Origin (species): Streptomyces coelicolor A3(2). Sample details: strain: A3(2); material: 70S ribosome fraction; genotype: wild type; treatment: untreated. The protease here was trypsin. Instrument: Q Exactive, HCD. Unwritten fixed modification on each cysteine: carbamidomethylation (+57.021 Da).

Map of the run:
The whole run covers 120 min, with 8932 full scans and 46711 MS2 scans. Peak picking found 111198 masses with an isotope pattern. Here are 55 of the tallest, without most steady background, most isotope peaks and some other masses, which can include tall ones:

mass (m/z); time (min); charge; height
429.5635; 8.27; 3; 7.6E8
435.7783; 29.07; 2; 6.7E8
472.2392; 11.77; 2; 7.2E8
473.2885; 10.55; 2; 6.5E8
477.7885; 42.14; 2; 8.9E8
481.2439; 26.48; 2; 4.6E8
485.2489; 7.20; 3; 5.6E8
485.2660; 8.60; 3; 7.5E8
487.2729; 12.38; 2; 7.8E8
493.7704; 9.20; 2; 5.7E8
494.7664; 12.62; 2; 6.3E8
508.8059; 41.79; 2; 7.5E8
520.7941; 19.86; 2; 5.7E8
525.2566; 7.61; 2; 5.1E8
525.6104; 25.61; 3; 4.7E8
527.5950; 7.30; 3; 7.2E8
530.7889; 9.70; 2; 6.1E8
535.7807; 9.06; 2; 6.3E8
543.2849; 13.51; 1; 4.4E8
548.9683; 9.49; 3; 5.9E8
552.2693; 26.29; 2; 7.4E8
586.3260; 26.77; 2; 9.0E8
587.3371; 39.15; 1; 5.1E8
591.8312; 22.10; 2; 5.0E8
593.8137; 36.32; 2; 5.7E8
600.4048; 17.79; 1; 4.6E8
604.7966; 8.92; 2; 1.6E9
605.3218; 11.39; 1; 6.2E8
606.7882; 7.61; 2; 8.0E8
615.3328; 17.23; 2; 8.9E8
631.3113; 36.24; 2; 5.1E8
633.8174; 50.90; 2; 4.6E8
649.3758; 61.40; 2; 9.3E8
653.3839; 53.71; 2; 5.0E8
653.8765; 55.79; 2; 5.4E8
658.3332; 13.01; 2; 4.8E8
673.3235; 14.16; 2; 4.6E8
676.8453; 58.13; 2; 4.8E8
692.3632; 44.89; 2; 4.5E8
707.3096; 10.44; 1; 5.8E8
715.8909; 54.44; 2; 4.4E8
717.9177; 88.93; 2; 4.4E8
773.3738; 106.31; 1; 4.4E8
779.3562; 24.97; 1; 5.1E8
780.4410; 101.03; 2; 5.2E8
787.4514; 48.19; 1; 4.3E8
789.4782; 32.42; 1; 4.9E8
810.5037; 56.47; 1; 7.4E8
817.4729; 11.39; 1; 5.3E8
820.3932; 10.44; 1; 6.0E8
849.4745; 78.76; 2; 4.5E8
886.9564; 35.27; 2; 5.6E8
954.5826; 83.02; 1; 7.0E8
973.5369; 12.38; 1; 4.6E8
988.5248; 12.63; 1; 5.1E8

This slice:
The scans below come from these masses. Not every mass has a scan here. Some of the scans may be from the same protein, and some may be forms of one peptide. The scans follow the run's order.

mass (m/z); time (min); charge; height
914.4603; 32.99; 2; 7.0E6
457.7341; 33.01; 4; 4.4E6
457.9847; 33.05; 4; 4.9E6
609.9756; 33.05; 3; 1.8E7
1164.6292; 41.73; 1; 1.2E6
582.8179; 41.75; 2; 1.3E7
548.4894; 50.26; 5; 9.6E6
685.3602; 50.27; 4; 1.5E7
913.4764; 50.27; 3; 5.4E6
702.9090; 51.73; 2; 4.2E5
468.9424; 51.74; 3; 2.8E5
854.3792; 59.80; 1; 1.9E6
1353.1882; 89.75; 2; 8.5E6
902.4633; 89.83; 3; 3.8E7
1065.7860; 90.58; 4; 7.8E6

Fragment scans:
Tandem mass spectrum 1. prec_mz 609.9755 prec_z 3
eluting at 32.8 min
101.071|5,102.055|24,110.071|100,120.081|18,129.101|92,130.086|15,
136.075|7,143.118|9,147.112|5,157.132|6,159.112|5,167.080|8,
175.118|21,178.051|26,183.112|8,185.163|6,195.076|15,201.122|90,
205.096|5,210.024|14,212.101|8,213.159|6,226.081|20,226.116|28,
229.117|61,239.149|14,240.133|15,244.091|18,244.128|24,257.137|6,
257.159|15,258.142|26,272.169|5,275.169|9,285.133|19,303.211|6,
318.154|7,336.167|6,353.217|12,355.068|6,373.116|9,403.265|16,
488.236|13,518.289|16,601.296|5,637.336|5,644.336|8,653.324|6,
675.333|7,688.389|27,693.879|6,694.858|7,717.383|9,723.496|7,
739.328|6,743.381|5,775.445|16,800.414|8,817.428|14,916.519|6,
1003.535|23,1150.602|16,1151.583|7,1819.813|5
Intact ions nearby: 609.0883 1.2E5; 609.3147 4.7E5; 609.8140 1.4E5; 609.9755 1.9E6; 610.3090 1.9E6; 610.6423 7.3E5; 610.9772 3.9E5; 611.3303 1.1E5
Best hit: VENPTHFSVEGIDKQK
Confidence: confident, 99%
From: Large ribosomal subunit protein uL6 (rplF, P46786)
Interpreted peaks: [(110.071, "Imm-H"), (129.101, "y1-H2O"), (201.122, "a2"), (229.117, "b2"), (688.389, "y6"), (258.142, "y2-NH3"), (244.128, "internal-DK"), (102.055, "Imm-E"), (1003.535, "y9"), (226.081, "internal-EN-H2O"), (285.133, "internal-HF"), (244.091, "internal-EN"), (120.081, "Imm-F"), (403.265, "y3"), (1150.602, "y10"), (518.289, "y4"), (257.159, "y2-H2O"), (130.086, "y1-NH3"), (817.428, "y7"), (275.169, "y2"), (212.101, "internal-NP"), (800.414, "y14^2"), (644.336, "y11^2"), (318.154, "internal-PTH-H2O"), (694.858, "y12^2"), (257.137, "internal-HF-CO"), (336.167, "internal-PTH"), (101.071, "Imm-Q"), (147.112, "y1"), (743.381, "y13^2")]

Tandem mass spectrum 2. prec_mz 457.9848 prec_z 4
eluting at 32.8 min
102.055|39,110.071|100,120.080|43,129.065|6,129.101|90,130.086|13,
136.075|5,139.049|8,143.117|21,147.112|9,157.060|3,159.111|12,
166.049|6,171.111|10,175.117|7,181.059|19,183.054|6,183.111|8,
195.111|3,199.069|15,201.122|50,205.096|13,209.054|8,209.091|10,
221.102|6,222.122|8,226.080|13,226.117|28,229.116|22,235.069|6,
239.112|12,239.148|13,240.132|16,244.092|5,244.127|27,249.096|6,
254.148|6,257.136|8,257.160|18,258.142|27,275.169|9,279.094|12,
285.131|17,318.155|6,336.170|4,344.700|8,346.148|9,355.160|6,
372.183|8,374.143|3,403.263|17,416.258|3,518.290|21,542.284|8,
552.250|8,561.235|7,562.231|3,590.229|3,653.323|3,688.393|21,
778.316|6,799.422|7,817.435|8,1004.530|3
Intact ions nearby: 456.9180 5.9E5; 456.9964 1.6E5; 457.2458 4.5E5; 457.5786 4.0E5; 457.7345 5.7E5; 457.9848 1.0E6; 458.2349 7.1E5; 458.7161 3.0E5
Best hit: VENPTHFSVEGIDKQK selected as M+1
Confidence: fairly confident, 90%
From: Large ribosomal subunit protein uL6 (rplF, P46786)
Interpreted peaks: [(110.071, "Imm-H"), (129.101, "y1-H2O"), (201.122, "a2"), (120.080, "Imm-F"), (102.055, "Imm-E"), (258.142, "y2-NH3"), (229.116, "b2"), (688.393, "y6"), (518.290, "y4"), (257.160, "y2-H2O"), (403.263, "y3"), (130.086, "y1-NH3"), (275.169, "y2"), (147.112, "y1"), (817.435, "y7"), (372.183, "internal-DKQ"), (344.700, "y6^2"), (799.422, "y7-H2O")]

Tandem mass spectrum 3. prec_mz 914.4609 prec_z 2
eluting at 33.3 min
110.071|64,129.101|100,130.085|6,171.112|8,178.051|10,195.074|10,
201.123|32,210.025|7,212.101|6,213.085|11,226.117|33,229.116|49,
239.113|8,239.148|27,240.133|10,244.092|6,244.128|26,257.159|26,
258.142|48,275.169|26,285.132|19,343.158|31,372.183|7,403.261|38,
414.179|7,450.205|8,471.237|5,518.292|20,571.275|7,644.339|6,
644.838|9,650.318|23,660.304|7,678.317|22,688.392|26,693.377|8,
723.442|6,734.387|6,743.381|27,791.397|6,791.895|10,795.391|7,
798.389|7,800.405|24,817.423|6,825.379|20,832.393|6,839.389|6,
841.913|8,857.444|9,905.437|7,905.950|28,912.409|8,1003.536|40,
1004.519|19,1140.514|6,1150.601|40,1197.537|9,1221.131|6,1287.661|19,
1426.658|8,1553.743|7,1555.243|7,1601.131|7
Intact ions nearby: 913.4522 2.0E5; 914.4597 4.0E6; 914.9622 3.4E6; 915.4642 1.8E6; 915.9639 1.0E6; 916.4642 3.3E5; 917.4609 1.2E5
The same neutral mass as scan 1, in a different charge state and at about the same time. Recurring here: scan 1's y4, y6, y7, y9, y10, y11^2, y13^2 and y14^2.
Best hit: VENPTHFSVEGIDKQK
Confidence: confident, 99%
From: Large ribosomal subunit protein uL6 (rplF, P46786)
Interpreted peaks: [(129.101, "y1-H2O"), (110.071, "Imm-H"), (229.116, "b2"), (258.142, "y2-NH3"), (1150.601, "y10"), (1003.536, "y9"), (403.261, "y3"), (201.123, "a2"), (343.158, "b3"), (905.950, "p-NH3^2"), (743.381, "y13^2"), (257.159, "y2-H2O"), (275.169, "y2"), (244.128, "internal-DK"), (688.392, "y6"), (800.405, "y14^2"), (650.318, "a6"), (678.317, "b6"), (518.292, "y4"), (825.379, "b7"), (285.132, "internal-HF"), (1287.661, "y11"), (791.895, "y14-NH3^2"), (644.838, "y11^2+i"), (1197.537, "b11"), (171.112, "internal-GI"), (450.205, "internal-NPTH"), (912.409, "b8"), (239.113, "internal-TH"), (660.304, "b6-H2O"), (905.437, "p-H2O^2"), (372.183, "internal-DKQ"), (1553.743, "b14"), (1140.514, "b10"), (644.339, "y11^2"), (817.423, "y7"), (244.092, "internal-EN"), (212.101, "internal-NP"), (130.085, "y1-NH3"), (734.387, "y13-H2O^2"), (832.393, "b15-H2O^2"), (791.397, "y14-H2O^2")]

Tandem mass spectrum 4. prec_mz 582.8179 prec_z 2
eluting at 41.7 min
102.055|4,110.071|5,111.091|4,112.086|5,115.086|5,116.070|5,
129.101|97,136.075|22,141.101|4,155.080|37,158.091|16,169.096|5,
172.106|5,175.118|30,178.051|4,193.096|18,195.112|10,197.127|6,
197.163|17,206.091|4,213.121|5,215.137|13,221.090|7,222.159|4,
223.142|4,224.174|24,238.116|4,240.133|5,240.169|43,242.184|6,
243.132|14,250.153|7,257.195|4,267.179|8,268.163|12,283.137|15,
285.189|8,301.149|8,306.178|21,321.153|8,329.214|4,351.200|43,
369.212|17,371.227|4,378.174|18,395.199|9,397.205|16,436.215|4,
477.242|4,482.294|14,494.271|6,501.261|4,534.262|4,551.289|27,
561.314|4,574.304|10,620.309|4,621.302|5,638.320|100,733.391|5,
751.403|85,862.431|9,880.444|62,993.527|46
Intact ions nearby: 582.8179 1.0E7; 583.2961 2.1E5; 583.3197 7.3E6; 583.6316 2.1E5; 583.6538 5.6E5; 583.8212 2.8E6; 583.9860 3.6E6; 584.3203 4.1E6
Best hit: [Carbamyl]-KLEISGVGYR
Confidence: fairly confident, 90%
From: Large ribosomal subunit protein uL6 (rplF, P46786)
Interpreted peaks: [(638.320, "y6"), (751.403, "y7"), (880.444, "y8"), (993.527, "y9"), (175.118, "y1"), (551.289, "y5"), (136.075, "Imm-Y"), (378.174, "y3-NH3"), (193.096, "internal-GY-CO"), (397.205, "b3-NH3"), (158.091, "y1-NH3"), (243.132, "internal-LE"), (215.137, "internal-LE-CO"), (268.163, "b2-NH3"), (574.304, "p-NH3^2"), (395.199, "y3"), (862.431, "y8-H2O"), (321.153, "y2-NH3"), (285.189, "b2"), (267.179, "b2-H2O"), (301.149, "internal-SGVG"), (221.090, "internal-GY"), (494.271, "y4"), (172.106, "b1"), (733.391, "y7-H2O"), (112.086, "Imm-R-NH3"), (102.055, "Imm-E"), (620.309, "y6-H2O"), (257.195, "a2"), (477.242, "y4-NH3"), (534.262, "y5-NH3")]

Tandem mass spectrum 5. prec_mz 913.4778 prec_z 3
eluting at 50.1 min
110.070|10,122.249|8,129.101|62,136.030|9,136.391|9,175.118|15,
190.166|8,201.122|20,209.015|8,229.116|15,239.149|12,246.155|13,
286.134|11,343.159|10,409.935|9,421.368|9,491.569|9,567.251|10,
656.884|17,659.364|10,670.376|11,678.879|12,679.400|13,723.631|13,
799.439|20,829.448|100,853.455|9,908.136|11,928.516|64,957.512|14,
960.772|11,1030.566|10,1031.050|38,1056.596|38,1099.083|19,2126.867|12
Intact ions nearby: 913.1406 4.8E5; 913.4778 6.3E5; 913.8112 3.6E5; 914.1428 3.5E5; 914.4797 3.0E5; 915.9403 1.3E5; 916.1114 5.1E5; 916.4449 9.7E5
Best hit: VENPTHFSVEGIDKQKVGEVAANIR selected as M+1
Confidence: fairly confident, 90%
From: Large ribosomal subunit protein uL6 (rplF, P46786)
Interpreted peaks: [(829.448, "y8"), (928.516, "y9"), (201.122, "a2"), (1099.083, "y20^2"), (656.884, "y12^2"), (175.118, "y1"), (229.116, "b2"), (343.159, "b3"), (110.070, "Imm-H")]

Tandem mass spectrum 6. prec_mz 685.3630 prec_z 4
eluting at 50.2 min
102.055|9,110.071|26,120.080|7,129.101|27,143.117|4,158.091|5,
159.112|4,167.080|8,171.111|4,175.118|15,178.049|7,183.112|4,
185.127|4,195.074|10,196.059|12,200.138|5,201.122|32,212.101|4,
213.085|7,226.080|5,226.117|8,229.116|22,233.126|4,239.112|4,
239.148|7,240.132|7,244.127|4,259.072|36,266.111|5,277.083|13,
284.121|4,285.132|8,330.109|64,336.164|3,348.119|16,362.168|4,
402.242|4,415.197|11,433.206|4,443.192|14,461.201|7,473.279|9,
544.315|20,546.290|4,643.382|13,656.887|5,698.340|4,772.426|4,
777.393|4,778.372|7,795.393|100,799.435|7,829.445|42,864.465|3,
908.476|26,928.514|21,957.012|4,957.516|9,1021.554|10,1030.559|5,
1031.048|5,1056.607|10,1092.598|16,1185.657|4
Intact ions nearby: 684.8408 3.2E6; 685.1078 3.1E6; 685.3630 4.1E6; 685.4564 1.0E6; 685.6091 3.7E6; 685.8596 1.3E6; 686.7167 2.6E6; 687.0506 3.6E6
Best hit: VENPTHFSVEGIDKQKVGEVAANIR selected as M+1
Confidence: fairly confident, 95%
From: Large ribosomal subunit protein uL6 (rplF, P46786)
Interpreted peaks: [(829.445, "y8"), (201.122, "a2"), (110.071, "Imm-H"), (229.116, "b2"), (928.514, "y9"), (544.315, "y5"), (175.118, "y1"), (643.382, "y6"), (1056.607, "y10"), (1021.554, "y19-H2O^2"), (473.279, "y4"), (957.516, "y18^2+i"), (102.055, "Imm-E"), (120.080, "Imm-F"), (1030.559, "y19^2"), (656.887, "y12^2"), (158.091, "y1-NH3"), (772.426, "y7"), (957.012, "y18^2"), (402.242, "y3"), (336.164, "internal-PTH")]

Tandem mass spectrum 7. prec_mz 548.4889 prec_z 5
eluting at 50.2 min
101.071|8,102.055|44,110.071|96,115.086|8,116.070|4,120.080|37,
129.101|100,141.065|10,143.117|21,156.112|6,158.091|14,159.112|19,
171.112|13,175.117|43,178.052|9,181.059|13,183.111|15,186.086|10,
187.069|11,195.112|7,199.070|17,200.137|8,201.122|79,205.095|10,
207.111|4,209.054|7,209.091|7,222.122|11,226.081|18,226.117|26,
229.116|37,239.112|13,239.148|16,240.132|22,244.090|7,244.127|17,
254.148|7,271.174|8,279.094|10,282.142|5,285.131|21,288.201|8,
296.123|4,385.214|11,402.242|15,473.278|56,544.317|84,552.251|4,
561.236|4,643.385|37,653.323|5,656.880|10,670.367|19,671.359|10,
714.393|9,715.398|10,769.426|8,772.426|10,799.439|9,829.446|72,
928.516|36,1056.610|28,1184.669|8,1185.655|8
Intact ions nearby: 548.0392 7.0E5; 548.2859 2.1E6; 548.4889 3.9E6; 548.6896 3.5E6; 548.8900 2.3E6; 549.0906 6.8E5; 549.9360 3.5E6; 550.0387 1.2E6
Best hit: VENPTHFSVEGIDKQKVGEVAANIR selected as M+1
Confidence: confident, 98%
From: Large ribosomal subunit protein uL6 (rplF, P46786)
Interpreted peaks: [(110.071, "Imm-H"), (544.317, "y5"), (201.122, "a2"), (829.446, "y8"), (473.278, "y4"), (102.055, "Imm-E"), (175.117, "y1"), (643.385, "y6"), (120.080, "Imm-F"), (229.116, "b2"), (928.516, "y9"), (1056.610, "y10"), (143.117, "internal-GI-CO"), (285.131, "internal-HF"), (226.081, "internal-EN-H2O"), (244.127, "internal-DK"), (402.242, "y3"), (158.091, "y1-NH3"), (171.112, "internal-GI"), (239.112, "internal-TH"), (187.069, "internal-EG"), (385.214, "y3-NH3"), (656.880, "y12^2"), (772.426, "y7"), (186.086, "internal-AN"), (714.393, "y13^2"), (799.439, "y15^2"), (101.071, "Imm-Q"), (1184.669, "y11"), (288.201, "y2"), (271.174, "y2-NH3"), (244.090, "internal-EN")]

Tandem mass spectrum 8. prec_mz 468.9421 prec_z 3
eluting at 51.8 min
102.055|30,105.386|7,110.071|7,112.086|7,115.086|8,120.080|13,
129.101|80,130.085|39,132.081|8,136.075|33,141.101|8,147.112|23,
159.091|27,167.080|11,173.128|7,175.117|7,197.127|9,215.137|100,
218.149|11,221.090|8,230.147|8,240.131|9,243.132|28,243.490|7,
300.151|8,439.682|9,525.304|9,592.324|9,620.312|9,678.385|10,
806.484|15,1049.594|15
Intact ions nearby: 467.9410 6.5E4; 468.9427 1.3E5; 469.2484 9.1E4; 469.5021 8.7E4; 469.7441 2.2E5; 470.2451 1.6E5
Best hit: LEISGVGYRVLAK
Confidence: fairly confident, 90%
From: Large ribosomal subunit protein uL6 (rplF, P46786)
Interpreted peaks: [(215.137, "a2"), (129.101, "y1-H2O"), (130.085, "y1-NH3"), (136.075, "Imm-Y"), (102.055, "Imm-E"), (243.132, "b2"), (147.112, "y1"), (1049.594, "y10"), (806.484, "y7"), (218.149, "y2"), (525.304, "y10^2"), (221.090, "internal-GY"), (112.086, "Imm-R-NH3")]

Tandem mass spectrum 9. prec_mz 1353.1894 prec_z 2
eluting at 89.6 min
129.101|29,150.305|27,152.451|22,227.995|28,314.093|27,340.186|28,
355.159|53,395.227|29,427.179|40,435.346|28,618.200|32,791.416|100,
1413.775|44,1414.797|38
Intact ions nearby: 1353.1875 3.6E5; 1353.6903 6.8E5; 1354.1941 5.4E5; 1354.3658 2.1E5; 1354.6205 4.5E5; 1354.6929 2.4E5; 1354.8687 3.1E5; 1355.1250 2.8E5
Best hit: GSNLEFSLGYSHPILVEAPEGITFK
Confidence: tentative, 60%
From: Large ribosomal subunit protein uL6 (rplF, P46786), if the peptide is right
Interpreted peaks: [(791.416, "y7"), (355.159, "b4-NH3"), (1413.775, "y13"), (427.179, "internal-EAPE"), (129.101, "y1-H2O"), (395.227, "y3")]

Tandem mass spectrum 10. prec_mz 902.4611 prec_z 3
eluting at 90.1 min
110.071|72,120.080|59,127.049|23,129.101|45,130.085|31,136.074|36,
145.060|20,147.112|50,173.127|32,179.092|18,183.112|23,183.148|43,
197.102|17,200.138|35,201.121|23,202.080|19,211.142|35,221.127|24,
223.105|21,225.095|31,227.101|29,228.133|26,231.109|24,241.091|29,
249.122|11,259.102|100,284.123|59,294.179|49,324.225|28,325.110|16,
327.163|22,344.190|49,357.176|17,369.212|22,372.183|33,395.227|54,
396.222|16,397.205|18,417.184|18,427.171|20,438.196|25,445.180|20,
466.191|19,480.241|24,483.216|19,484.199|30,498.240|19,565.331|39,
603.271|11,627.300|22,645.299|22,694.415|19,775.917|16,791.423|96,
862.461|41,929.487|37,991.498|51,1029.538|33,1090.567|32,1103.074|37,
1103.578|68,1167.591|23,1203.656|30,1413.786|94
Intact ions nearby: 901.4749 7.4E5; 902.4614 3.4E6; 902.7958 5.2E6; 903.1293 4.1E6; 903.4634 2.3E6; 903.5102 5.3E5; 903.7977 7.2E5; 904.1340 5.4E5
Best hit: GSNLEFSLGYSHPILVEAPEGITFK
Confidence: confident, 99%
From: Large ribosomal subunit protein uL6 (rplF, P46786)
Interpreted peaks: [(259.102, "b3"), (791.423, "y7"), (1413.786, "y13"), (110.071, "Imm-H"), (1103.578, "y20^2+i"), (120.080, "Imm-F"), (284.123, "internal-PEG"), (395.227, "y3"), (991.498, "y9"), (147.112, "y1"), (344.190, "a4"), (294.179, "y2"), (129.101, "y1-H2O"), (183.148, "internal-PI-CO"), (862.461, "y8"), (565.331, "y5"), (1103.074, "y20^2"), (929.487, "y17^2"), (136.074, "Imm-Y"), (211.142, "internal-PI"), (200.138, "internal-NL-CO"), (372.183, "b4"), (1029.538, "y19^2"), (1090.567, "y10"), (173.127, "internal-SL-CO"), (130.085, "y1-NH3"), (225.095, "internal-SH"), (484.199, "b5-NH3"), (1203.656, "y11"), (227.101, "internal-PE"), (241.091, "b3-H2O"), (324.225, "internal-PIL"), (228.133, "internal-NL"), (231.109, "a3"), (221.127, "internal-TF-CO"), (1167.591, "y21^2"), (183.112, "internal-SL-H2O"), (201.121, "internal-SL"), (127.049, "b2-H2O"), (145.060, "b2"), (445.180, "internal-GYSH"), (202.080, "internal-SN"), (483.216, "b5-H2O"), (397.205, "internal-VEAP"), (357.176, "internal-NLE"), (197.102, "internal-SH-CO"), (775.917, "y14^2"), (249.122, "internal-TF")]

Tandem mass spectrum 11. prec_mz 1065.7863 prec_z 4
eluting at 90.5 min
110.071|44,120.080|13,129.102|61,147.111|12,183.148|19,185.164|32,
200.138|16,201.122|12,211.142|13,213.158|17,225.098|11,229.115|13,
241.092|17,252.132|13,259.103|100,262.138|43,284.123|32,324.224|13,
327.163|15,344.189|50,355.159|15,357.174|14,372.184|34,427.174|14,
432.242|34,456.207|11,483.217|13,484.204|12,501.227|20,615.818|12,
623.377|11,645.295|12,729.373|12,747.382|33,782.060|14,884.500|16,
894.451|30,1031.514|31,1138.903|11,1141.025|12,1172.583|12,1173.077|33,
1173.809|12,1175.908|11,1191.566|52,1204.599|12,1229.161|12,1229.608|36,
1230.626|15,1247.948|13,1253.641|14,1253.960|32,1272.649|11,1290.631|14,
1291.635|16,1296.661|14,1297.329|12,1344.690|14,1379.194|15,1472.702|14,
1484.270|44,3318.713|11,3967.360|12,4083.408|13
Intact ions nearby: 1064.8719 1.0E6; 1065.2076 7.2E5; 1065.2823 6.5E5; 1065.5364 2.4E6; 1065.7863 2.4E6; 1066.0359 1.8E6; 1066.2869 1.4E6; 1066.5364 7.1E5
Best hit: GSNLEFSLGYSHPILVEAPEGITFKVENPTHFSVEGIDK selected as M+2
Confidence: leaning, 75%
Competing matches: GSNLEFSLGYSHPILVEAPEGITFKVEN[Deamidated]PTHFSVEGIDK selected as M+1 - doubtful, 15%
From: Large ribosomal subunit protein uL6 (rplF, P46786)
Interpreted peaks (first sequence): [(259.103, "b3"), (129.102, "y1-H2O"), (344.189, "a4"), (110.071, "Imm-H"), (262.138, "y2"), (1229.608, "y11"), (372.184, "b4"), (432.242, "y4"), (747.382, "y7"), (1173.077, "y21^2+i"), (284.123, "internal-PEG"), (185.164, "internal-LV-CO"), (1031.514, "y9"), (894.451, "y8"), (501.227, "b5"), (183.148, "internal-PI-CO"), (241.092, "b3-H2O"), (213.158, "internal-LV"), (355.159, "b4-NH3"), (1472.702, "y13"), (357.174, "internal-NLE"), (782.060, "y21^3"), (229.115, "internal-VE"), (483.217, "b5-H2O"), (211.142, "internal-PI"), (120.080, "Imm-F"), (324.224, "internal-PIL"), (729.373, "y7-H2O"), (1172.583, "y21^2"), (147.111, "y1"), (484.204, "b5-NH3"), (201.122, "internal-SL"), (225.098, "internal-SH")]

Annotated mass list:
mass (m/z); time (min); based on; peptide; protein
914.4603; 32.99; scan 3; VENPTHFSVEGIDKQK; rplF
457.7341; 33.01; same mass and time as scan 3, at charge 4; VENPTHFSVEGIDKQK; rplF
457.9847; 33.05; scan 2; VENPTHFSVEGIDKQK selected as M+1; rplF
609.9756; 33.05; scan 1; VENPTHFSVEGIDKQK; rplF
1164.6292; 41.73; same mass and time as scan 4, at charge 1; [Carbamyl]-KLEISGVGYR; rplF
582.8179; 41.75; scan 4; [Carbamyl]-KLEISGVGYR; rplF
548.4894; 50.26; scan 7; VENPTHFSVEGIDKQKVGEVAANIR selected as M+1; rplF
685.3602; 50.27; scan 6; VENPTHFSVEGIDKQKVGEVAANIR selected as M+1; rplF
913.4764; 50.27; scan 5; VENPTHFSVEGIDKQKVGEVAANIR selected as M+1; rplF
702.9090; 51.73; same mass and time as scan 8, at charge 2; LEISGVGYRVLAK; rplF
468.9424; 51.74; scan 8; LEISGVGYRVLAK; rplF
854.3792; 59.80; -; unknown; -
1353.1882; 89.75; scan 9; GSNLEFSLGYSHPILVEAPEGITFK (uncertain); rplF, if the peptide is right
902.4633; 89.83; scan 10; GSNLEFSLGYSHPILVEAPEGITFK; rplF
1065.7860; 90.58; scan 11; GSNLEFSLGYSHPILVEAPEGITFKVENPTHFSVEGIDK selected as M+2 (uncertain); rplF

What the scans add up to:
- Scans 1, 2, 3, 4, 5, 6, 7, 8, 10 and 11: 6 peptides of Large ribosomal subunit protein uL6 (rplF, P46786). These scans cover residues 87-150 of its 179 residues. Scan 9 may belong here too.